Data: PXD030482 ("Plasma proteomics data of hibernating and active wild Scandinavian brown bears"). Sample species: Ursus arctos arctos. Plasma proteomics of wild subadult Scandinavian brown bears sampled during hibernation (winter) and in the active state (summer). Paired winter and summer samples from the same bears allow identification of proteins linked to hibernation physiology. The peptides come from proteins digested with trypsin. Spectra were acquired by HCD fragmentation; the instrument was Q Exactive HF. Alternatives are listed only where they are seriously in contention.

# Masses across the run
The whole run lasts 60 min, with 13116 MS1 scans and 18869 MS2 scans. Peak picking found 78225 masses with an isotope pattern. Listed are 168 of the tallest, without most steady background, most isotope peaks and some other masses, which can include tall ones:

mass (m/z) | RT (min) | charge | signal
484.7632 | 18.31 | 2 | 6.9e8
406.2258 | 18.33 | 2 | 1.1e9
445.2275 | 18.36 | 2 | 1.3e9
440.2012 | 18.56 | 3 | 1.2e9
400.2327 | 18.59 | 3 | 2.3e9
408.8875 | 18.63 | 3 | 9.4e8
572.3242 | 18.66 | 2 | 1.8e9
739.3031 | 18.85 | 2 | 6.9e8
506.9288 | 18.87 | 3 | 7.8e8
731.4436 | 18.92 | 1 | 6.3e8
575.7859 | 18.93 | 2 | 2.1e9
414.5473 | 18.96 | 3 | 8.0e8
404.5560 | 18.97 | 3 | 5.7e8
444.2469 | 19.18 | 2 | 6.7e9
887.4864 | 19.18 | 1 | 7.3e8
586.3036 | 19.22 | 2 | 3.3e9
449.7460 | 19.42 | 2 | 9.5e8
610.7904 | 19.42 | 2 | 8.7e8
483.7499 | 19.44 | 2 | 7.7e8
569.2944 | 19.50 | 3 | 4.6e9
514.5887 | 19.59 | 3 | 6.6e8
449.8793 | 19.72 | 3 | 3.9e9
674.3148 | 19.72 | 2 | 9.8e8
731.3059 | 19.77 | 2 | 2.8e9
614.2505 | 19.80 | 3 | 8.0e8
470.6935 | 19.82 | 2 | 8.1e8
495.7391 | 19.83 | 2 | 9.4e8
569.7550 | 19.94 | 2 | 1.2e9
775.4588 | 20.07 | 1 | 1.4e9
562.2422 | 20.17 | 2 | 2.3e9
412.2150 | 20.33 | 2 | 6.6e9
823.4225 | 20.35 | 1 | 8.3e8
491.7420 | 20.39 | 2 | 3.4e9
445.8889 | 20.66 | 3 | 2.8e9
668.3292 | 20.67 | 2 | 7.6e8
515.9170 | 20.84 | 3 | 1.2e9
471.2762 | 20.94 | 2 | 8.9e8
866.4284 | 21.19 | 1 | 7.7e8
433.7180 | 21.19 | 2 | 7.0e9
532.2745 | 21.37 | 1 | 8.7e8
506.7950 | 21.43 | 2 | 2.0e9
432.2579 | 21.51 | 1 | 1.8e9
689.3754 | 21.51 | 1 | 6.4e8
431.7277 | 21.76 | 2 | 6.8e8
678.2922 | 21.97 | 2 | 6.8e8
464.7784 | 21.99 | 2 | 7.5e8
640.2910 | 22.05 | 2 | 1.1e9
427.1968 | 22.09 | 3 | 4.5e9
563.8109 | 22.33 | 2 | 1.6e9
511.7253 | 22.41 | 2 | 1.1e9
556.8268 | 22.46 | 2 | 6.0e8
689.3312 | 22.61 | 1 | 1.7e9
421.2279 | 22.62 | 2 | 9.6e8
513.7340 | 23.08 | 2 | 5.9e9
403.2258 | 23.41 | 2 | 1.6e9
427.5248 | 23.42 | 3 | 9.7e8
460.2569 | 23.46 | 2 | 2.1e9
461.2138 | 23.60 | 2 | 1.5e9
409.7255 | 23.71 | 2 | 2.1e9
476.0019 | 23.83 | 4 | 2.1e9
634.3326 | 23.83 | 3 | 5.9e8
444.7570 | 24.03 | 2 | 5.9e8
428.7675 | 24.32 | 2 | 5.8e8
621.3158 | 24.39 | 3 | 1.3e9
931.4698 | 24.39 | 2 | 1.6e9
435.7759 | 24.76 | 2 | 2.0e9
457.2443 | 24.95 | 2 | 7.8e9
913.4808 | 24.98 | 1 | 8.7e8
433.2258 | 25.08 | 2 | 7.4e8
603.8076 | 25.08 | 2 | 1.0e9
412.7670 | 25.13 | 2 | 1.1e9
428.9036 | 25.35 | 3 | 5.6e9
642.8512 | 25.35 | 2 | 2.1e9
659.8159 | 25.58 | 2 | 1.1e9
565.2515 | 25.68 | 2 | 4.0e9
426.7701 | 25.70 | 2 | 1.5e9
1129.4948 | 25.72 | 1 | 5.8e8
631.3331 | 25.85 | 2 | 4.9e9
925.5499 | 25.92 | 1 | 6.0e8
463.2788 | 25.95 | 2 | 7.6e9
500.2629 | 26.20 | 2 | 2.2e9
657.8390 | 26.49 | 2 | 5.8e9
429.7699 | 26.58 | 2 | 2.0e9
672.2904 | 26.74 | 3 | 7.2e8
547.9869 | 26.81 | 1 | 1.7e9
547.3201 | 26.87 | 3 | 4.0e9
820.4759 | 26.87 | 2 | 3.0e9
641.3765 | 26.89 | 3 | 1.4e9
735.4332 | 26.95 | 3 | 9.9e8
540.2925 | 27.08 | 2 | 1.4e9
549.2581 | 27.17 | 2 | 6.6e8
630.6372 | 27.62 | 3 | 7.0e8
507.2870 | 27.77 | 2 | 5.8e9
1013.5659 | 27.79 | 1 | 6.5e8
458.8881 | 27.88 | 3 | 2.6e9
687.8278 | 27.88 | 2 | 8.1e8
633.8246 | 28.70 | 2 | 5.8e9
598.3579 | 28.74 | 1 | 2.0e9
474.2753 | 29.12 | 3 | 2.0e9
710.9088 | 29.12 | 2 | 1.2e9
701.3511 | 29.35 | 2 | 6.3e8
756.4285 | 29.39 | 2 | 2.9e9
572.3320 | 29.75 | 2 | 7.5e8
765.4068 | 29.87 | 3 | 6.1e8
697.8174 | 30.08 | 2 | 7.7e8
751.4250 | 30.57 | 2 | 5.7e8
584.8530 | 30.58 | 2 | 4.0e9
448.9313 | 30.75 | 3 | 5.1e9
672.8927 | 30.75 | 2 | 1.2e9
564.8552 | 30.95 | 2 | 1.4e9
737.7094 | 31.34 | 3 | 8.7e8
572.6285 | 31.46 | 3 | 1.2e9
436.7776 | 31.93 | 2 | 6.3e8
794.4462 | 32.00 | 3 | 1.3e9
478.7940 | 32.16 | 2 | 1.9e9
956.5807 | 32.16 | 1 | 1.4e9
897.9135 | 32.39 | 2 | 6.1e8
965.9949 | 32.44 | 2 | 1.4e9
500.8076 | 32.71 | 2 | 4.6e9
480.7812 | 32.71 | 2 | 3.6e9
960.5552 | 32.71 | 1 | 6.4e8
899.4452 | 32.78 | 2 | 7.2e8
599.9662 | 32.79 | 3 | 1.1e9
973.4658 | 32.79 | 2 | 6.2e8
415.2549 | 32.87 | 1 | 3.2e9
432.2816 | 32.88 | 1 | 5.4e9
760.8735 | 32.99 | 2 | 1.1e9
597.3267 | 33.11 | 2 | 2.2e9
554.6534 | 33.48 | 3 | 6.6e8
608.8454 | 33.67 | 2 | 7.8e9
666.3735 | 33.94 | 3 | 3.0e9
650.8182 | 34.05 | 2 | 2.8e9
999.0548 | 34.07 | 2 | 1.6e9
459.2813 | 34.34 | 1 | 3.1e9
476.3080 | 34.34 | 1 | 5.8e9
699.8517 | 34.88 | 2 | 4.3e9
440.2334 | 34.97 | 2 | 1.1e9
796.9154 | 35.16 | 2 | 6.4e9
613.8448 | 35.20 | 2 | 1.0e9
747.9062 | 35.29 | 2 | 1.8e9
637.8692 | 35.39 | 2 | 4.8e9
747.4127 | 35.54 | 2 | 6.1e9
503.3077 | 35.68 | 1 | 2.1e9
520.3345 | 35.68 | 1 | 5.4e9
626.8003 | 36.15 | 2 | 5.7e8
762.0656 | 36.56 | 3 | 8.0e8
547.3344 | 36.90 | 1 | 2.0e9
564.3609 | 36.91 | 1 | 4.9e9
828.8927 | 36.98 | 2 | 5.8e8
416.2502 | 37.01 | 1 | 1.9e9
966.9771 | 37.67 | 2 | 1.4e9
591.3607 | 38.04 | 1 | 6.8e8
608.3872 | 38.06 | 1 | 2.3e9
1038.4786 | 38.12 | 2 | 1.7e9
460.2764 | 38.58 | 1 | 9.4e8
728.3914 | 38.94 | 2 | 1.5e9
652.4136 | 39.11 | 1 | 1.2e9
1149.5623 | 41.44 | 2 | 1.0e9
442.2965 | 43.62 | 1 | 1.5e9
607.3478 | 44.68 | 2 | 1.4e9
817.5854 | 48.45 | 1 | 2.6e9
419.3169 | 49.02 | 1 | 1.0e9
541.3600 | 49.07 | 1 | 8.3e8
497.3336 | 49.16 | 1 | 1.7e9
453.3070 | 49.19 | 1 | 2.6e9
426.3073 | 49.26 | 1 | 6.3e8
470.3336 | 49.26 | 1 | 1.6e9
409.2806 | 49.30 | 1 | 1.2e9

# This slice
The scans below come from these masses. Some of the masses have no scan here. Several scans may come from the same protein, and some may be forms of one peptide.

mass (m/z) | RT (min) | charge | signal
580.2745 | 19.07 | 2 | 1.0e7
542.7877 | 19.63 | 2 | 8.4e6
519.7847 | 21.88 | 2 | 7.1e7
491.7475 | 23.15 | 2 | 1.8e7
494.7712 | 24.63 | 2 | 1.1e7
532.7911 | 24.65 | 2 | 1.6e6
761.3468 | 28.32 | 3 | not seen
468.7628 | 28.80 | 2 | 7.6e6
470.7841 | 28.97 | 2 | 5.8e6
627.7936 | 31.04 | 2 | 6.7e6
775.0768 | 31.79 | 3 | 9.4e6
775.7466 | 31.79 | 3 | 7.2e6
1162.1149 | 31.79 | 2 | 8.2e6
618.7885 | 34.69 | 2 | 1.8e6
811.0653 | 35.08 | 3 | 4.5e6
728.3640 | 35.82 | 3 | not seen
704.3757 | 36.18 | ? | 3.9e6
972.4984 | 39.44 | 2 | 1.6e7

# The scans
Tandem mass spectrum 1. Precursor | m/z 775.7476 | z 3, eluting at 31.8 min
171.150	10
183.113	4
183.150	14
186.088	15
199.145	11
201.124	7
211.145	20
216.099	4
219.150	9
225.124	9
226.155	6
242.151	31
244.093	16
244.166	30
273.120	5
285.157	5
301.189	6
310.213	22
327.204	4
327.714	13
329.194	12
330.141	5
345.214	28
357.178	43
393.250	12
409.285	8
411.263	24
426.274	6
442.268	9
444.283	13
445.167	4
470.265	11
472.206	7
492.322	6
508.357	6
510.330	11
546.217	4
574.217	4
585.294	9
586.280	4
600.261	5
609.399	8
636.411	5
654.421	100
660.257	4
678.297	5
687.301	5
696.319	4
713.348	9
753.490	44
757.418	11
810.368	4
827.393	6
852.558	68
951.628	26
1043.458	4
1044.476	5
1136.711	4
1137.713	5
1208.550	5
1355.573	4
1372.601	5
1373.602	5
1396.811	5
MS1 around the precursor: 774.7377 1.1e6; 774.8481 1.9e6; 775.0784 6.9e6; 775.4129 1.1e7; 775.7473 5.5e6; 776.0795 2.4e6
Putative peptide: IQDIDQNTDGSGQVVVPIVTPK picked at isotope +2 [high]
Interpreted peaks:
171.150	10	int(VV-CO)
183.113	4	int(VT-H2O)
183.150	14	int(PI-CO)
186.088	15	int(GQ)
199.145	11	int(VV)
201.124	7	int(VT)
211.145	20	int(PI)
216.099	4	int(NT)
219.150	9	unassigned
225.124	9	b(2)-NH3+
226.155	6	y(2)-H2O+
242.151	31	b(2)+
244.093	16	int(QD)
244.166	30	y(2)+
273.120	5	int(SGQ)
285.157	5	int(GQV)
301.189	6	unassigned
310.213	22	int(VPI)
327.204	4	y(3)-H2O+
327.714	13	y(6)++
329.194	12	unassigned
330.141	5	int(GSGQ)
345.214	28	y(3)+
357.178	43	b(3)+
393.250	12	unassigned
409.285	8	int(VVPI)
411.263	24	int(PIVT)
426.274	6	y(4)-H2O+
442.268	9	a(4)+
444.283	13	y(4)+
445.167	4	unassigned
470.265	11	b(4)+
472.206	7	int(QDID)
492.322	6	unassigned
508.357	6	unassigned
510.330	11	unassigned
546.217	4	unassigned
574.217	4	unassigned
585.294	9	b(5)+
586.280	4	unassigned
600.261	5	unassigned
609.399	8	unassigned
636.411	5	y(6)-H2O+
654.421	100	y(6)+
660.257	4	unassigned
678.297	5	unassigned
687.301	5	unassigned
696.319	4	b(6)-NH3+
713.348	9	b(6)+
753.490	44	y(7)+
757.418	11	unassigned
810.368	4	b(7)-NH3+
827.393	6	b(7)+
852.558	68	y(8)+
951.628	26	y(9)+
1043.458	4	b(9)+
1044.476	5	unassigned
1136.711	4	y(11)+
1137.713	5	y(11)+ iso1
1208.550	5	unassigned
1355.573	4	b(13)-NH3+
1372.601	5	b(13)+
1373.602	5	b(13)+ iso1
1396.811	5	unassigned

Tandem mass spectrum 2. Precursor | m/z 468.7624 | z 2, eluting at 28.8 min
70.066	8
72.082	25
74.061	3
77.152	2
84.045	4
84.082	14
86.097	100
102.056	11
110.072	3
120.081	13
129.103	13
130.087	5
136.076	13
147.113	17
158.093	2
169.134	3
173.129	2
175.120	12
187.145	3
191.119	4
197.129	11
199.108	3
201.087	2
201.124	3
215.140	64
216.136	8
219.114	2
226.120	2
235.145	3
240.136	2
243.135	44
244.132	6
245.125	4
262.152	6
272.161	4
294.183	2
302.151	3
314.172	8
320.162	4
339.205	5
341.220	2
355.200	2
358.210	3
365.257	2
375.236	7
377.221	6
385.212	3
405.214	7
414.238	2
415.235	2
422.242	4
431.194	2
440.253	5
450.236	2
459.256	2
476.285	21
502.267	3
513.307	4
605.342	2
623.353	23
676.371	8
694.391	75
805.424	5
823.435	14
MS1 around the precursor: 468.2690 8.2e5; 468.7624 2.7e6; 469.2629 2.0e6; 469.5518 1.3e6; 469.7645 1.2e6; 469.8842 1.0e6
Putative peptide: LEAFTLSR [high]
Interpreted peaks:
70.066	8	unassigned
72.082	25	unassigned
74.061	3	T immonium
77.152	2	unassigned
84.045	4	E-H2O immonium
84.082	14	unassigned
86.097	100	L/I immonium
102.056	11	E immonium
110.072	3	unassigned
120.081	13	F immonium
129.103	13	unassigned
130.087	5	unassigned
136.076	13	unassigned
147.113	17	unassigned
158.093	2	y(1)-NH3+
169.134	3	unassigned
173.129	2	int(LS-CO)
175.120	12	y(1)+
187.145	3	unassigned
191.119	4	int(AF-CO)
197.129	11	unassigned
199.108	3	unassigned
201.087	2	int(EA)
201.124	3	int(LS)
215.140	64	a(2)+
216.136	8	unassigned
219.114	2	int(AF)
226.120	2	unassigned
235.145	3	unassigned
240.136	2	unassigned
243.135	44	b(2)+
244.132	6	unassigned
245.125	4	y(2)-NH3+
262.152	6	y(2)+
272.161	4	unassigned
294.183	2	unassigned
302.151	3	int(AFT-H2O)
314.172	8	b(3)+
320.162	4	int(AFT)
339.205	5	unassigned
341.220	2	unassigned
355.200	2	unassigned
358.210	3	y(3)-NH3+
365.257	2	unassigned
375.236	7	y(3)+
377.221	6	unassigned
385.212	3	unassigned
405.214	7	unassigned
414.238	2	unassigned
415.235	2	unassigned
422.242	4	unassigned
431.194	2	unassigned
440.253	5	unassigned
450.236	2	unassigned
459.256	2	y(4)-NH3+
476.285	21	y(4)+
502.267	3	unassigned
513.307	4	unassigned
605.342	2	y(5)-H2O+
623.353	23	y(5)+
676.371	8	unassigned
694.391	75	y(6)+
805.424	5	y(7)-H2O+
823.435	14	y(7)+

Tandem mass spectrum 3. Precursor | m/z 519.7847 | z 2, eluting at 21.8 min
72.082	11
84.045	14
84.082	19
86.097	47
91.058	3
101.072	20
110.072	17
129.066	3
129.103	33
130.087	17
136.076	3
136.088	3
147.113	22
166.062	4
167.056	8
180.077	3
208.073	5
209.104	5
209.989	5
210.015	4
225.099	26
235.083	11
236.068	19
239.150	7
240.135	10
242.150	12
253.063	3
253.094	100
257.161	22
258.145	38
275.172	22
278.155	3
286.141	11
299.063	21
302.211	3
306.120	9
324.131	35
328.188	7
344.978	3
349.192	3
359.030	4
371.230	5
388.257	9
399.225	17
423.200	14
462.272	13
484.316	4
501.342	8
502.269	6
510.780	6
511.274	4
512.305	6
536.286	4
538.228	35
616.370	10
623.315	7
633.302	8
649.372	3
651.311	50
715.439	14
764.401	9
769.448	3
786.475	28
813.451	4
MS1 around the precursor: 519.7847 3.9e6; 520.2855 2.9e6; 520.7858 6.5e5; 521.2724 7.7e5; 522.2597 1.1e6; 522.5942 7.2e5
Putative peptide: DHAVDLIQK [high]
Interpreted peaks:
72.082	11	V immonium
84.045	14	Q-NH3 immonium
84.082	19	K-NH3 immonium
86.097	47	L/I immonium
91.058	3	unassigned
101.072	20	Q immonium
110.072	17	H immonium
129.066	3	unassigned
129.103	33	y(1)-H2O+
130.087	17	y(1)-NH3+
136.076	3	unassigned
136.088	3	unassigned
147.113	22	y(1)+
166.062	4	unassigned
167.056	8	unassigned
180.077	3	unassigned
208.073	5	unassigned
209.104	5	int(HA)
209.989	5	unassigned
210.015	4	unassigned
225.099	26	a(2)+
235.083	11	b(2)-H2O+
236.068	19	unassigned
239.150	7	unassigned
240.135	10	unassigned
242.150	12	int(IQ)
253.063	3	unassigned
253.094	100	b(2)+
257.161	22	y(2)-H2O+
258.145	38	y(2)-NH3+
275.172	22	y(2)+
278.155	3	unassigned
286.141	11	int(AVD)
299.063	21	unassigned
302.211	3	unassigned
306.120	9	b(3)-H2O+
324.131	35	b(3)+
328.188	7	int(VDL)
344.978	3	unassigned
349.192	3	unassigned
359.030	4	unassigned
371.230	5	y(3)-NH3+
388.257	9	y(3)+
399.225	17	int(AVDL)
423.200	14	b(4)+
462.272	13	y(8)++
484.316	4	y(4)-NH3+
501.342	8	y(4)+
502.269	6	unassigned
510.780	6	p-H2O++
511.274	4	p-NH3++
512.305	6	unassigned
536.286	4	unassigned
538.228	35	b(5)+
616.370	10	y(5)+
623.315	7	a(6)+
633.302	8	b(6)-H2O+
649.372	3	unassigned
651.311	50	b(6)+
715.439	14	y(6)+
764.401	9	b(7)+
769.448	3	y(7)-NH3+
786.475	28	y(7)+
813.451	4	unassigned

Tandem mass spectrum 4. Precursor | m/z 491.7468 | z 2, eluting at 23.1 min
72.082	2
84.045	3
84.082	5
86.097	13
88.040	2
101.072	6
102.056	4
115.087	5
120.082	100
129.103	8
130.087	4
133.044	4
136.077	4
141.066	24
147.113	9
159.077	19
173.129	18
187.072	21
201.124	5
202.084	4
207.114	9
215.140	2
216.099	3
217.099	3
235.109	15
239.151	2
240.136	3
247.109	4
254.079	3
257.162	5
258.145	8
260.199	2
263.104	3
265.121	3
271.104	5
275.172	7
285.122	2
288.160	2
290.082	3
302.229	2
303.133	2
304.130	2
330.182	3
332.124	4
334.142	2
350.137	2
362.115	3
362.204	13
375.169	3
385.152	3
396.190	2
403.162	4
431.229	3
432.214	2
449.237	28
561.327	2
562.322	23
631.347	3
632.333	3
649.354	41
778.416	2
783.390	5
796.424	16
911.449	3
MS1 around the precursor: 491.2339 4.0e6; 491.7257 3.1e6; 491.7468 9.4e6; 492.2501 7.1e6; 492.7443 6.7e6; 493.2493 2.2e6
Putative peptide: ADFSLSSQK [high]
Interpreted peaks:
72.082	2	unassigned
84.045	3	Q-NH3 immonium
84.082	5	K-NH3 immonium
86.097	13	L/I immonium
88.040	2	D immonium
101.072	6	Q immonium
102.056	4	unassigned
115.087	5	unassigned
120.082	100	F immonium
129.103	8	y(1)-H2O+
130.087	4	y(1)-NH3+
133.044	4	unassigned
136.077	4	unassigned
141.066	24	unassigned
147.113	9	y(1)+
159.077	19	a(2)+
173.129	18	int(SL-CO)
187.072	21	b(2)+
201.124	5	int(SL)
202.084	4	unassigned
207.114	9	int(FS-CO)
215.140	2	unassigned
216.099	3	int(SQ)
217.099	3	int(FS-H2O)
235.109	15	int(FS)
239.151	2	unassigned
240.136	3	unassigned
247.109	4	unassigned
254.079	3	unassigned
257.162	5	y(2)-H2O+
258.145	8	y(2)-NH3+
260.199	2	unassigned
263.104	3	int(DF)
265.121	3	unassigned
271.104	5	unassigned
275.172	7	y(2)+
285.122	2	int(SSQ-H2O)
288.160	2	unassigned
290.082	3	unassigned
302.229	2	unassigned
303.133	2	int(SSQ)
304.130	2	unassigned
330.182	3	unassigned
332.124	4	int(DFS-H2O)
334.142	2	b(3)+
350.137	2	int(DFS)
362.115	3	unassigned
362.204	13	y(3)+
375.169	3	unassigned
385.152	3	unassigned
396.190	2	unassigned
403.162	4	b(4)-H2O+
431.229	3	y(4)-H2O+
432.214	2	y(4)-NH3+
449.237	28	y(4)+
561.327	2	unassigned
562.322	23	y(5)+
631.347	3	y(6)-H2O+
632.333	3	y(6)-NH3+
649.354	41	y(6)+
778.416	2	y(7)-H2O+
783.390	5	unassigned
796.424	16	y(7)+
911.449	3	y(8)+

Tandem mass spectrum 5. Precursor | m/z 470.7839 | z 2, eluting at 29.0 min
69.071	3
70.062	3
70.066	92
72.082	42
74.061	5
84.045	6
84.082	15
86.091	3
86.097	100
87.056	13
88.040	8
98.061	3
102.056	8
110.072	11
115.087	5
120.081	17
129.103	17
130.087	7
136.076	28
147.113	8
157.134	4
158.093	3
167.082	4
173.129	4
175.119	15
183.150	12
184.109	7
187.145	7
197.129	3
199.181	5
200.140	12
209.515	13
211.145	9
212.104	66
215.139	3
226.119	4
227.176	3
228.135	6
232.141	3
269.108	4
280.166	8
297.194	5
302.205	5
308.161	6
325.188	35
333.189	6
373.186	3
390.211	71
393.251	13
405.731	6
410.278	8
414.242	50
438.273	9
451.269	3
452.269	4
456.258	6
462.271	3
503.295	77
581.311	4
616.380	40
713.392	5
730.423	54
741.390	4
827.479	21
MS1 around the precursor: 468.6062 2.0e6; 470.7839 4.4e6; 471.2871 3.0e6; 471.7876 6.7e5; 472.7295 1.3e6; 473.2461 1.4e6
Putative peptide: IPNILGTGR [high]
Interpreted peaks:
69.071	3	unassigned
70.062	3	unassigned
70.066	92	P immonium
72.082	42	unassigned
74.061	5	T immonium
84.045	6	unassigned
84.082	15	unassigned
86.091	3	unassigned
86.097	100	L/I immonium
87.056	13	N immonium
88.040	8	unassigned
98.061	3	unassigned
102.056	8	unassigned
110.072	11	unassigned
115.087	5	unassigned
120.081	17	unassigned
129.103	17	unassigned
130.087	7	unassigned
136.076	28	unassigned
147.113	8	unassigned
157.134	4	unassigned
158.093	3	y(1)-NH3+
167.082	4	unassigned
173.129	4	unassigned
175.119	15	y(1)+
183.150	12	a(2)+
184.109	7	int(PN-CO)
187.145	7	unassigned
197.129	3	unassigned
199.181	5	int(IL-CO)
200.140	12	int(NI-CO)
209.515	13	unassigned
211.145	9	b(2)+
212.104	66	int(PN)
215.139	3	unassigned
226.119	4	unassigned
227.176	3	int(IL)
228.135	6	int(NI)
232.141	3	y(2)+
269.108	4	unassigned
280.166	8	unassigned
297.194	5	a(3)+
302.205	5	unassigned
308.161	6	b(3)-NH3+
325.188	35	b(3)+
333.189	6	y(3)+
373.186	3	y(4)-NH3+
390.211	71	y(4)+
393.251	13	unassigned
405.731	6	y(8)-NH3++
410.278	8	a(4)+
414.242	50	y(8)++
438.273	9	b(4)+
451.269	3	unassigned
452.269	4	unassigned
456.258	6	unassigned
462.271	3	p-NH3++
503.295	77	y(5)+
581.311	4	unassigned
616.380	40	y(6)+
713.392	5	y(7)-NH3+
730.423	54	y(7)+
741.390	4	unassigned
827.479	21	y(8)+

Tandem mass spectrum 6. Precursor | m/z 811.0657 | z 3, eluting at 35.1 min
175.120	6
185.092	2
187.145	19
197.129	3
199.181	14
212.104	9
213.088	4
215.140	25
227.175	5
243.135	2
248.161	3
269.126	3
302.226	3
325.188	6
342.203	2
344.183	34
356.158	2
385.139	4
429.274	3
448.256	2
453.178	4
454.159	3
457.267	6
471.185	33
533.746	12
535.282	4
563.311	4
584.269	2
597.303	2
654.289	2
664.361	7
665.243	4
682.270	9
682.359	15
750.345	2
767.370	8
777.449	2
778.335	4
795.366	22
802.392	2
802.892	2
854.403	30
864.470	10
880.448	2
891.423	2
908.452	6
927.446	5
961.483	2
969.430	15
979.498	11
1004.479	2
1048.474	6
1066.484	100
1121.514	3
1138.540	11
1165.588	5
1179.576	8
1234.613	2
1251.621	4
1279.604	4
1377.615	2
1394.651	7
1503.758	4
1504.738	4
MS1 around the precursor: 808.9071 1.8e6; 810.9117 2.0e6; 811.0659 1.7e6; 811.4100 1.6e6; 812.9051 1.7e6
Putative peptide: TLEIPGNSDPNIIPDGDFSSSVR picked at isotope +1 [high]
Interpreted peaks:
175.120	6	y(1)+
185.092	2	int(DP-CO)
187.145	19	a(2)+
197.129	3	b(2)-H2O+
199.181	14	int(II-CO)
212.104	9	int(PN)
213.088	4	int(DP)
215.140	25	b(2)+
227.175	5	int(II)
243.135	2	int(LE)
248.161	3	unassigned
269.126	3	int(PGN)
302.226	3	unassigned
325.188	6	int(PNI)
342.203	2	unassigned
344.183	34	b(3)+
356.158	2	int(PGNS)
385.139	4	int(PDGD)
429.274	3	a(4)+
448.256	2	y(4)+
453.178	4	unassigned
454.159	3	unassigned
457.267	6	b(4)+
471.185	33	int(PGNSD)
533.746	12	y(10)++
535.282	4	y(5)+
563.311	4	unassigned
584.269	2	unassigned
597.303	2	unassigned
654.289	2	unassigned
664.361	7	unassigned
665.243	4	unassigned
682.270	9	unassigned
682.359	15	y(6)+
750.345	2	unassigned
767.370	8	unassigned
777.449	2	unassigned
778.335	4	unassigned
795.366	22	unassigned
802.392	2	unassigned
802.892	2	unassigned
854.403	30	y(8)+
864.470	10	unassigned
880.448	2	unassigned
891.423	2	unassigned
908.452	6	unassigned
927.446	5	b(9)+
961.483	2	unassigned
969.430	15	y(9)+
979.498	11	unassigned
1004.479	2	unassigned
1048.474	6	y(10)-H2O+
1066.484	100	y(10)+
1121.514	3	b(11)-NH3+
1138.540	11	b(11)+
1165.588	5	unassigned
1179.576	8	y(11)+
1234.613	2	unassigned
1251.621	4	b(12)+
1279.604	4	unassigned
1377.615	2	unassigned
1394.651	7	unassigned
1503.758	4	y(14)+
1504.738	4	unassigned

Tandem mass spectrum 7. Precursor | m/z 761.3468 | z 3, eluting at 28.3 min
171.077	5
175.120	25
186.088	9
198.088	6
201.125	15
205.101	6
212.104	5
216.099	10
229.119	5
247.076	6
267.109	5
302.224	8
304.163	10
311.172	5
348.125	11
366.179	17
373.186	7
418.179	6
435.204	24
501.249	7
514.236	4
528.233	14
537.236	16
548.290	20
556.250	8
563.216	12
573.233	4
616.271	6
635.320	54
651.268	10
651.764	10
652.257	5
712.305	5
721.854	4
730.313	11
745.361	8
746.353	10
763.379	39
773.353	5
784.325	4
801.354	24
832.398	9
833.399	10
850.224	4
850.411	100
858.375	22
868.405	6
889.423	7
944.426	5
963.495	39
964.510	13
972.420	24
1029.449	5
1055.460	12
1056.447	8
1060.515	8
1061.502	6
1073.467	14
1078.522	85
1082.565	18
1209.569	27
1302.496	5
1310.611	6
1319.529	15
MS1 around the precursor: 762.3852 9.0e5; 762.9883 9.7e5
Putative peptide: VEHYSNAGNTMDLSQSIMER [high]
Interpreted peaks:
171.077	5	unassigned
175.120	25	y(1)+
186.088	9	int(NA)
198.088	6	int(NT-H2O)
201.125	15	a(2)+
205.101	6	unassigned
212.104	5	unassigned
216.099	10	int(NT)
229.119	5	b(2)+
247.076	6	int(MD)
267.109	5	int(EH)
302.224	8	unassigned
304.163	10	y(2)+
311.172	5	unassigned
348.125	11	int(TMD)
366.179	17	b(3)+
373.186	7	y(6)-H2O++
418.179	6	y(3)-NH3+
435.204	24	y(3)+
501.249	7	unassigned
514.236	4	unassigned
528.233	14	b(10)-H2O++
537.236	16	b(10)++
548.290	20	y(4)+
556.250	8	unassigned
563.216	12	unassigned
573.233	4	unassigned
616.271	6	b(5)+
635.320	54	y(5)+
651.268	10	b(12)-H2O++
651.764	10	b(12)-NH3++
652.257	5	unassigned
712.305	5	b(6)-H2O+
721.854	4	unassigned
730.313	11	b(6)+
745.361	8	y(6)-H2O+
746.353	10	y(6)-NH3+
763.379	39	y(6)+
773.353	5	unassigned
784.325	4	b(7)-NH3+
801.354	24	b(7)+
832.398	9	y(7)-H2O+
833.399	10	unassigned
850.224	4	unassigned
850.411	100	y(7)+
858.375	22	b(8)+
868.405	6	unassigned
889.423	7	unassigned
944.426	5	a(9)+
963.495	39	y(8)+
964.510	13	unassigned
972.420	24	b(9)+
1029.449	5	unassigned
1055.460	12	b(10)-H2O+
1056.447	8	b(10)-NH3+
1060.515	8	y(9)-H2O+
1061.502	6	y(9)-NH3+
1073.467	14	b(10)+
1078.522	85	y(9)+
1082.565	18	unassigned
1209.569	27	y(10)+
1302.496	5	b(12)-NH3+
1310.611	6	y(11)+
1319.529	15	b(12)+

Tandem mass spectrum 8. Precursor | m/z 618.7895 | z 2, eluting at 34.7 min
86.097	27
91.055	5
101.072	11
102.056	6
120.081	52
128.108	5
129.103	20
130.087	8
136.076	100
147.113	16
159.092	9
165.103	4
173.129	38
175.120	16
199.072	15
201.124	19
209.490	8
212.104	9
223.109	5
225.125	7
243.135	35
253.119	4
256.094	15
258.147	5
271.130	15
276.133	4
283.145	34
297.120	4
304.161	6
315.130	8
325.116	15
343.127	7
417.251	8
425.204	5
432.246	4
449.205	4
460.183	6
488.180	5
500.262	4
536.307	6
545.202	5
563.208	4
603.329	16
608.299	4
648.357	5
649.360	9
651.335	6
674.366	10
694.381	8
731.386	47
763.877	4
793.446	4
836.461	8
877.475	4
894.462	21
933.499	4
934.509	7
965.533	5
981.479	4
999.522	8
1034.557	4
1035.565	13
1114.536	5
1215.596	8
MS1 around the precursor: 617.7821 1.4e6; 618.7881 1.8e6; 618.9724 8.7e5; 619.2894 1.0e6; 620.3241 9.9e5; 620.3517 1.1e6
Putative peptide: TN[Ammonia-loss]GSYGAWLER [medium]
Interpreted peaks:
86.097	27	L/I immonium
91.055	5	unassigned
101.072	11	unassigned
102.056	6	E immonium
120.081	52	unassigned
128.108	5	unassigned
129.103	20	unassigned
130.087	8	unassigned
136.076	100	Y immonium
147.113	16	unassigned
159.092	9	W immonium
165.103	4	unassigned
173.129	38	unassigned
175.120	16	y(1)+
199.072	15	b(2)+
201.124	19	unassigned
209.490	8	unassigned
212.104	9	unassigned
223.109	5	unassigned
225.125	7	int(LE-H2O)
243.135	35	int(LE)
253.119	4	unassigned
256.094	15	b(3)+
258.147	5	unassigned
271.130	15	unassigned
276.133	4	unassigned
283.145	34	unassigned
297.120	4	unassigned
304.161	6	y(2)+
315.130	8	a(4)+
325.116	15	b(4)-H2O+
343.127	7	b(4)+
417.251	8	y(3)+
425.204	5	unassigned
432.246	4	unassigned
449.205	4	unassigned
460.183	6	unassigned
488.180	5	b(5)-H2O+
500.262	4	unassigned
536.307	6	unassigned
545.202	5	b(6)-H2O+
563.208	4	b(6)+
603.329	16	y(4)+
608.299	4	unassigned
648.357	5	unassigned
649.360	9	unassigned
651.335	6	unassigned
674.366	10	y(5)+
694.381	8	unassigned
731.386	47	y(6)+
763.877	4	unassigned
793.446	4	unassigned
836.461	8	unassigned
877.475	4	unassigned
894.462	21	y(7)+
933.499	4	unassigned
934.509	7	unassigned
965.533	5	unassigned
981.479	4	y(8)+
999.522	8	unassigned
1034.557	4	unassigned
1035.565	13	unassigned
1114.536	5	unassigned
1215.596	8	unassigned

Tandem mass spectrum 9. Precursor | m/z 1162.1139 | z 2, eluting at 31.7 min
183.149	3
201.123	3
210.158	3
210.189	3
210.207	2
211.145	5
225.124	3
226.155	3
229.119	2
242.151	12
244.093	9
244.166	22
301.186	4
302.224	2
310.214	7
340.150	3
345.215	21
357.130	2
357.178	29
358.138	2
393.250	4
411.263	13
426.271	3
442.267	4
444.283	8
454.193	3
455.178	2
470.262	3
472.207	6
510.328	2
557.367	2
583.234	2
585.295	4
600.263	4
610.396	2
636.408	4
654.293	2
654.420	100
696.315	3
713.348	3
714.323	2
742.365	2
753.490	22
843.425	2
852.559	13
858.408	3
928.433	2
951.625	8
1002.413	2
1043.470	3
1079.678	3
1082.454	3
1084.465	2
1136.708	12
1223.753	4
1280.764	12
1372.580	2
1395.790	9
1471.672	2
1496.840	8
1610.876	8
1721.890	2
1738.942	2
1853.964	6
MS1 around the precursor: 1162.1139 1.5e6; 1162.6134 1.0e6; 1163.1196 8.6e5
Putative peptide: IQDIDQNTDGSGQVVVPIVTPK [high]
Interpreted peaks:
183.149	3	int(PI-CO)
201.123	3	int(VT)
210.158	3	unassigned
210.189	3	unassigned
210.207	2	unassigned
211.145	5	int(PI)
225.124	3	b(2)-NH3+
226.155	3	y(2)-H2O+
229.119	2	int(DI)
242.151	12	b(2)+
244.093	9	int(QD)
244.166	22	y(2)+
301.186	4	unassigned
302.224	2	unassigned
310.214	7	int(VPI)
340.150	3	b(3)-NH3+
345.215	21	y(3)+
357.130	2	unassigned
357.178	29	b(3)+
358.138	2	int(DQN)
393.250	4	unassigned
411.263	13	int(PIVT)
426.271	3	y(4)-H2O+
442.267	4	a(4)+
444.283	8	y(4)+
454.193	3	unassigned
455.178	2	unassigned
470.262	3	b(4)+
472.207	6	int(QDID)
510.328	2	unassigned
557.367	2	y(5)+
583.234	2	unassigned
585.295	4	b(5)+
600.263	4	unassigned
610.396	2	unassigned
636.408	4	y(6)-H2O+
654.293	2	unassigned
654.420	100	y(6)+
696.315	3	unassigned
713.348	3	b(6)+
714.323	2	unassigned
742.365	2	unassigned
753.490	22	y(7)+
843.425	2	unassigned
852.559	13	y(8)+
858.408	3	unassigned
928.433	2	b(8)+
951.625	8	y(9)+
1002.413	2	unassigned
1043.470	3	b(9)+
1079.678	3	y(10)+
1082.454	3	unassigned
1084.465	2	unassigned
1136.708	12	y(11)+
1223.753	4	unassigned
1280.764	12	y(13)+
1372.580	2	unassigned
1395.790	9	y(14)+
1471.672	2	b(14)+
1496.840	8	y(15)+
1610.876	8	y(16)+
1721.890	2	unassigned
1738.942	2	y(17)+
1853.964	6	y(18)+

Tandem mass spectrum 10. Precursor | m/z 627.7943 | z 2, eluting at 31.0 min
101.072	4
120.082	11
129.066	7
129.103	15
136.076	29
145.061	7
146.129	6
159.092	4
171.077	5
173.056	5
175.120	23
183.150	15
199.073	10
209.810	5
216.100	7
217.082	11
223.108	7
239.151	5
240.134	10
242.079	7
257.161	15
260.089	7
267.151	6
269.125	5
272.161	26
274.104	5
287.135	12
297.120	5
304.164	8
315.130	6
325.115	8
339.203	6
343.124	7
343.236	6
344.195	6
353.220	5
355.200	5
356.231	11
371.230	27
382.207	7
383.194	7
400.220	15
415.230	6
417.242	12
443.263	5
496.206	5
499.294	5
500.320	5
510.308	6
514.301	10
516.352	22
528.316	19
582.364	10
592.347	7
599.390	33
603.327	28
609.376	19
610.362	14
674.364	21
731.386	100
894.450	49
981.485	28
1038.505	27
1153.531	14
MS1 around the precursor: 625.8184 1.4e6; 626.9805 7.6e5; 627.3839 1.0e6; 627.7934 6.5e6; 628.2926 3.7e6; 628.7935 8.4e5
Putative peptide: TN[Deamidated]GSYGAWLER [high]
Interpreted peaks:
101.072	4	int(GA-CO)
120.082	11	unassigned
129.066	7	int(GA)
129.103	15	unassigned
136.076	29	Y immonium
145.061	7	int(GS)
146.129	6	unassigned
159.092	4	W immonium
171.077	5	unassigned
173.056	5	int(N[Deamidated]G)
175.120	23	y(1)+
183.150	15	unassigned
199.073	10	b(2)-H2O+
209.810	5	unassigned
216.100	7	unassigned
217.082	11	b(2)+
223.108	7	unassigned
239.151	5	unassigned
240.134	10	unassigned
242.079	7	int(N[Deamidated]GS-H2O)
257.161	15	unassigned
260.089	7	int(N[Deamidated]GS)
267.151	6	unassigned
269.125	5	unassigned
272.161	26	unassigned
274.104	5	b(3)+
287.135	12	y(2)-NH3+
297.120	5	unassigned
304.164	8	y(2)+
315.130	6	unassigned
325.115	8	unassigned
339.203	6	unassigned
343.124	7	b(4)-H2O+
343.236	6	unassigned
344.195	6	unassigned
353.220	5	unassigned
355.200	5	unassigned
356.231	11	unassigned
371.230	27	unassigned
382.207	7	unassigned
383.194	7	unassigned
400.220	15	y(3)-NH3+
415.230	6	unassigned
417.242	12	unassigned
443.263	5	unassigned
496.206	5	unassigned
499.294	5	unassigned
500.320	5	unassigned
510.308	6	unassigned
514.301	10	unassigned
516.352	22	unassigned
528.316	19	unassigned
582.364	10	unassigned
592.347	7	unassigned
599.390	33	unassigned
603.327	28	y(4)+
609.376	19	unassigned
610.362	14	unassigned
674.364	21	y(5)+
731.386	100	y(6)+
894.450	49	y(7)+
981.485	28	y(8)+
1038.505	27	y(9)+
1153.531	14	y(10)+

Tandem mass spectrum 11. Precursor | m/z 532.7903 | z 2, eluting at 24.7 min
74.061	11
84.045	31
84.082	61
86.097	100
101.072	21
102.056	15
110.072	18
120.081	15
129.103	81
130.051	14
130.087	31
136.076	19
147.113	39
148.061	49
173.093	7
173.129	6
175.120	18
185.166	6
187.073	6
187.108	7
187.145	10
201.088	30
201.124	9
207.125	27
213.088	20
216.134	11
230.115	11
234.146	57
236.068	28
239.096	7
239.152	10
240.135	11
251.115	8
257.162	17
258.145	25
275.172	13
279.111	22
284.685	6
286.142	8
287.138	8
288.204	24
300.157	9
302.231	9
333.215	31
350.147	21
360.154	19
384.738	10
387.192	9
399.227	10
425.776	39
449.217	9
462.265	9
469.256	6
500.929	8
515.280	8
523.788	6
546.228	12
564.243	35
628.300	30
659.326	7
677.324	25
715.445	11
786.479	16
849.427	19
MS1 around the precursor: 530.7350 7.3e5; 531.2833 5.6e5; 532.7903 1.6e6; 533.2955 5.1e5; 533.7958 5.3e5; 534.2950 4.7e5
Against scan 3, the neutral mass is about 26.01 Da heavier. The peaks in common include scan 3's y(1)+, y(2)+, y(6)+, y(7)+ and y(8)++. Moved by the same mass: scan 3's b(2)+ to 279.111, b(3)+ to 350.147, b(4)+ to 449.217, b(5)+ to 564.243, b(6)+ to 677.324.
Putative peptide: [Delta:H(2)C(2)]-DHAVDLIQK [fairly high]
Interpreted peaks:
74.061	11	unassigned
84.045	31	Q-NH3 immonium
84.082	61	K-NH3 immonium
86.097	100	L/I immonium
101.072	21	Q immonium
102.056	15	unassigned
110.072	18	H immonium
120.081	15	unassigned
129.103	81	y(1)-H2O+
130.051	14	unassigned
130.087	31	y(1)-NH3+
136.076	19	unassigned
147.113	39	y(1)+
148.061	49	unassigned
173.093	7	unassigned
173.129	6	unassigned
175.120	18	unassigned
185.166	6	unassigned
187.073	6	unassigned
187.108	7	unassigned
187.145	10	unassigned
201.088	30	unassigned
201.124	9	unassigned
207.125	27	unassigned
213.088	20	unassigned
216.134	11	unassigned
230.115	11	unassigned
234.146	57	unassigned
236.068	28	unassigned
239.096	7	unassigned
239.152	10	unassigned
240.135	11	unassigned
251.115	8	a(2)+
257.162	17	y(2)-H2O+
258.145	25	y(2)-NH3+
275.172	13	y(2)+
279.111	22	b(2)+
284.685	6	unassigned
286.142	8	int(AVD)
287.138	8	unassigned
288.204	24	unassigned
300.157	9	unassigned
302.231	9	unassigned
333.215	31	unassigned
350.147	21	b(3)+
360.154	19	unassigned
384.738	10	y(7)-H2O++
387.192	9	unassigned
399.227	10	int(AVDL)
425.776	39	unassigned
449.217	9	b(4)+
462.265	9	y(8)++
469.256	6	unassigned
500.929	8	unassigned
515.280	8	unassigned
523.788	6	p-H2O++
546.228	12	b(5)-H2O+
564.243	35	b(5)+
628.300	30	unassigned
659.326	7	b(6)-H2O+
677.324	25	b(6)+
715.445	11	y(6)+
786.479	16	y(7)+
849.427	19	unassigned

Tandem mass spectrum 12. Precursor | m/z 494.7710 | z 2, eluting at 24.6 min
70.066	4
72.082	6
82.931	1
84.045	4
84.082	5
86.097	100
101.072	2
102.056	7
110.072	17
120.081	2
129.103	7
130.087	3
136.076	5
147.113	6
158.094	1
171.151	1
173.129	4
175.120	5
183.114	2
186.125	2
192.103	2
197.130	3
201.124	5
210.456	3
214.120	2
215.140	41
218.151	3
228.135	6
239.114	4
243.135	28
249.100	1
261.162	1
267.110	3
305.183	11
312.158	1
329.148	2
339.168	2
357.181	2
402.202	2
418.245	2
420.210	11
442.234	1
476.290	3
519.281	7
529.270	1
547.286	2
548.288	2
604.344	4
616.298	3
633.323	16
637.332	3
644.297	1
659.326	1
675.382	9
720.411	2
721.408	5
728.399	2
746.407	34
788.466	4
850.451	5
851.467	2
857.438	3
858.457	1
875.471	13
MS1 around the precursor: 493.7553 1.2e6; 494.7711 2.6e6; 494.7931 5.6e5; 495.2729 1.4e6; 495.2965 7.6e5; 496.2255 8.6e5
Putative peptide: LELNVDSAK [high]
Interpreted peaks:
70.066	4	unassigned
72.082	6	V immonium
82.931	1	unassigned
84.045	4	E-H2O immonium
84.082	5	K-NH3 immonium
86.097	100	L/I immonium
101.072	2	unassigned
102.056	7	E immonium
110.072	17	unassigned
120.081	2	unassigned
129.103	7	y(1)-H2O+
130.087	3	y(1)-NH3+
136.076	5	unassigned
147.113	6	y(1)+
158.094	1	unassigned
171.151	1	unassigned
173.129	4	unassigned
175.120	5	unassigned
183.114	2	unassigned
186.125	2	int(NV-CO)
192.103	2	unassigned
197.130	3	unassigned
201.124	5	y(2)-NH3+
210.456	3	unassigned
214.120	2	int(NV)
215.140	41	a(2)+
218.151	3	y(2)+
228.135	6	int(LN)
239.114	4	unassigned
243.135	28	b(2)+
249.100	1	unassigned
261.162	1	unassigned
267.110	3	unassigned
305.183	11	y(3)+
312.158	1	unassigned
329.148	2	int(NVD)
339.168	2	int(ELN-H2O)
357.181	2	int(ELN)
402.202	2	y(4)-H2O+
418.245	2	unassigned
420.210	11	y(4)+
442.234	1	int(LNVD)
476.290	3	unassigned
519.281	7	y(5)+
529.270	1	unassigned
547.286	2	unassigned
548.288	2	unassigned
604.344	4	unassigned
616.298	3	y(6)-NH3+
633.323	16	y(6)+
637.332	3	unassigned
644.297	1	unassigned
659.326	1	unassigned
675.382	9	unassigned
720.411	2	unassigned
721.408	5	unassigned
728.399	2	y(7)-H2O+
746.407	34	y(7)+
788.466	4	unassigned
850.451	5	unassigned
851.467	2	unassigned
857.438	3	y(8)-H2O+
858.457	1	unassigned
875.471	13	unassigned

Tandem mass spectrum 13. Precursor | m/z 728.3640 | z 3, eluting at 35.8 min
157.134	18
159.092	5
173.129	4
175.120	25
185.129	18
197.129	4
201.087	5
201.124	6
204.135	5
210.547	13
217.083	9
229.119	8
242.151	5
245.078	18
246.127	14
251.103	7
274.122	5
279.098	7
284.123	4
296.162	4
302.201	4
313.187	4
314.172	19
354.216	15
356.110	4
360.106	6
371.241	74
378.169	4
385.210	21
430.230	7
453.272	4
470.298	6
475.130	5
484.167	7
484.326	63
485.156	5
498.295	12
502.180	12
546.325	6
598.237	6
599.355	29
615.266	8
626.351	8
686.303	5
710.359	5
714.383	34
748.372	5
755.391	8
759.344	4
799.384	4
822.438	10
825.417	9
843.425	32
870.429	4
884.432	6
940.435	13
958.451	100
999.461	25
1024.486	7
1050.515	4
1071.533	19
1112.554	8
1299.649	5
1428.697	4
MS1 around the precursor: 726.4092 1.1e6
Putative peptide: ALEALQEEDLIDEDDIPVR [high]
Interpreted peaks:
157.134	18	a(2)+
159.092	5	unassigned
173.129	4	unassigned
175.120	25	y(1)+
185.129	18	b(2)+
197.129	4	int(PV)
201.087	5	int(EA)
201.124	6	int(DL-CO)
204.135	5	unassigned
210.547	13	unassigned
217.083	9	int(ED-CO)
229.119	8	int(DL)
242.151	5	int(LQ)
245.078	18	int(ED)
246.127	14	unassigned
251.103	7	unassigned
274.122	5	unassigned
279.098	7	unassigned
284.123	4	unassigned
296.162	4	b(3)-H2O+
302.201	4	unassigned
313.187	4	int(ALQ)
314.172	19	b(3)+
354.216	15	y(3)-NH3+
356.110	4	unassigned
360.106	6	int(DED)
371.241	74	y(3)+
378.169	4	unassigned
385.210	21	b(4)+
430.230	7	unassigned
453.272	4	unassigned
470.298	6	a(5)+
475.130	5	int(DEDD)
484.167	7	unassigned
484.326	63	y(4)+
485.156	5	unassigned
498.295	12	b(5)+
502.180	12	int(QEED)
546.325	6	unassigned
598.237	6	unassigned
599.355	29	y(5)+
615.266	8	unassigned
626.351	8	b(6)+
686.303	5	unassigned
710.359	5	unassigned
714.383	34	y(6)+
748.372	5	unassigned
755.391	8	b(7)+
759.344	4	unassigned
799.384	4	unassigned
822.438	10	unassigned
825.417	9	y(7)-H2O+
843.425	32	y(7)+
870.429	4	unassigned
884.432	6	b(8)+
940.435	13	y(8)-H2O+
958.451	100	y(8)+
999.461	25	b(9)+
1024.486	7	unassigned
1050.515	4	unassigned
1071.533	19	y(9)+
1112.554	8	b(10)+
1299.649	5	y(11)+
1428.697	4	y(12)+

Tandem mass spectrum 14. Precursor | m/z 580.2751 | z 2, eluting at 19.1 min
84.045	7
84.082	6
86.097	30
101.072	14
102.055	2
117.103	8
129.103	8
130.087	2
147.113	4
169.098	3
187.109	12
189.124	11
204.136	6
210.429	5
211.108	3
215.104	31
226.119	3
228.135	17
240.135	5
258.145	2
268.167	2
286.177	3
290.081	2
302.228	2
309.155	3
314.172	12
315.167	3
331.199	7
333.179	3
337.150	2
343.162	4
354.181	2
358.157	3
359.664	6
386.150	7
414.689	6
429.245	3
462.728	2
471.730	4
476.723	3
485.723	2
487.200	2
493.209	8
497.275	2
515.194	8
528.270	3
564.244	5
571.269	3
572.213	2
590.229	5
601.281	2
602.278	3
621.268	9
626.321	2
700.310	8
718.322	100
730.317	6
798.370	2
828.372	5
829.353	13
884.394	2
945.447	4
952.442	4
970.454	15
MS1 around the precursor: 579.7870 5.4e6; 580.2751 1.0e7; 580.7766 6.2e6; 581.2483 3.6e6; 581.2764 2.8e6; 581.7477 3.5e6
Putative peptide: VDVQPGAC[Carbamidomethyl]EGK [high]
Interpreted peaks:
84.045	7	E-H2O immonium
84.082	6	K-NH3 immonium
86.097	30	unassigned
101.072	14	Q immonium
102.055	2	E immonium
117.103	8	unassigned
129.103	8	y(1)-H2O+
130.087	2	y(1)-NH3+
147.113	4	y(1)+
169.098	3	unassigned
187.109	12	a(2)+
189.124	11	unassigned
204.136	6	y(2)+
210.429	5	unassigned
211.108	3	unassigned
215.104	31	b(2)+
226.119	3	int(QP)
228.135	17	int(VQ)
240.135	5	unassigned
258.145	2	unassigned
268.167	2	unassigned
286.177	3	a(3)+
290.081	2	int(C[Carbamidomethyl]E)
302.228	2	unassigned
309.155	3	unassigned
314.172	12	b(3)+
315.167	3	y(3)-H2O+
331.199	7	unassigned
333.179	3	y(3)+
337.150	2	unassigned
343.162	4	int(DVQ)
354.181	2	int(QPGA)
358.157	3	unassigned
359.664	6	y(7)++
386.150	7	int(PGAC[Carbamidomethyl])
414.689	6	y(8)-H2O++
429.245	3	unassigned
462.728	2	unassigned
471.730	4	unassigned
476.723	3	unassigned
485.723	2	unassigned
487.200	2	unassigned
493.209	8	y(4)+
497.275	2	unassigned
515.194	8	int(PGAC[Carbamidomethyl]E)
528.270	3	unassigned
564.244	5	y(5)+
571.269	3	p-H2O++
572.213	2	int(PGAC[Carbamidomethyl]EG)
590.229	5	unassigned
601.281	2	unassigned
602.278	3	unassigned
621.268	9	y(6)+
626.321	2	unassigned
700.310	8	y(7)-H2O+
718.322	100	y(7)+
730.317	6	unassigned
798.370	2	unassigned
828.372	5	y(8)-H2O+
829.353	13	y(8)-NH3+
884.394	2	unassigned
945.447	4	y(9)+
952.442	4	unassigned
970.454	15	unassigned

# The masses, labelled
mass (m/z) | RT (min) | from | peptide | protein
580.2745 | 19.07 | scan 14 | VDVQPGAC[Carbamidomethyl]EGK | C4A
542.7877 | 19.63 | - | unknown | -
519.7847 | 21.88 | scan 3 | DHAVDLIQK | C4A
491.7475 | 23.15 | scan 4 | ADFSLSSQK | C4A
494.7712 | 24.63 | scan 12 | LELNVDSAK | C4A
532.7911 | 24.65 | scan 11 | [Delta:H(2)C(2)]-DHAVDLIQK | C4A
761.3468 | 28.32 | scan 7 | VEHYSNAGNTMDLSQSIMER | XDH
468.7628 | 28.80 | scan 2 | LEAFTLSR | XDH
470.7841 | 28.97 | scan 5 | IPNILGTGR | XDH
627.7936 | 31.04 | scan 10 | TN[Deamidated]GSYGAWLER | C4A
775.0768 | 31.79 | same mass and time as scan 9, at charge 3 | IQDIDQNTDGSGQVVVPIVTPK | C4A
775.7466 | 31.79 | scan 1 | IQDIDQNTDGSGQVVVPIVTPK picked at isotope +2 | C4A
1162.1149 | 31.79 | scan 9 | IQDIDQNTDGSGQVVVPIVTPK | C4A
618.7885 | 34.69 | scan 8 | TN[Ammonia-loss]GSYGAWLER (uncertain) | C4A, if the peptide is right
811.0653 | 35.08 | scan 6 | TLEIPGNSDPNIIPDGDFSSSVR picked at isotope +1 | C4A
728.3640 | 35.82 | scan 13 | ALEALQEEDLIDEDDIPVR | C4A
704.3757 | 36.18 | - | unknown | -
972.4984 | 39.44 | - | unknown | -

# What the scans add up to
- Scans 1, 3, 4, 6, 9, 10, 11, 12, 13 and 14: 8 peptides of Complement C4-A isoform X1 (C4A, A0A8M1H0V4, Ursus maritimus). These scans cover residues 72-80, 416-437, 559-578, 755-773, 955-977, 1041-1049 and 1060-1070 of its 1742 residues. Scan 8 may belong here too.
- Scans 2, 5 and 7: 3 peptides of xanthine dehydrogenase (XDH, A0A452RHW3, Ursus americanus). These scans cover residues 843-862, 873-881 and 941-948 of its 1313 residues.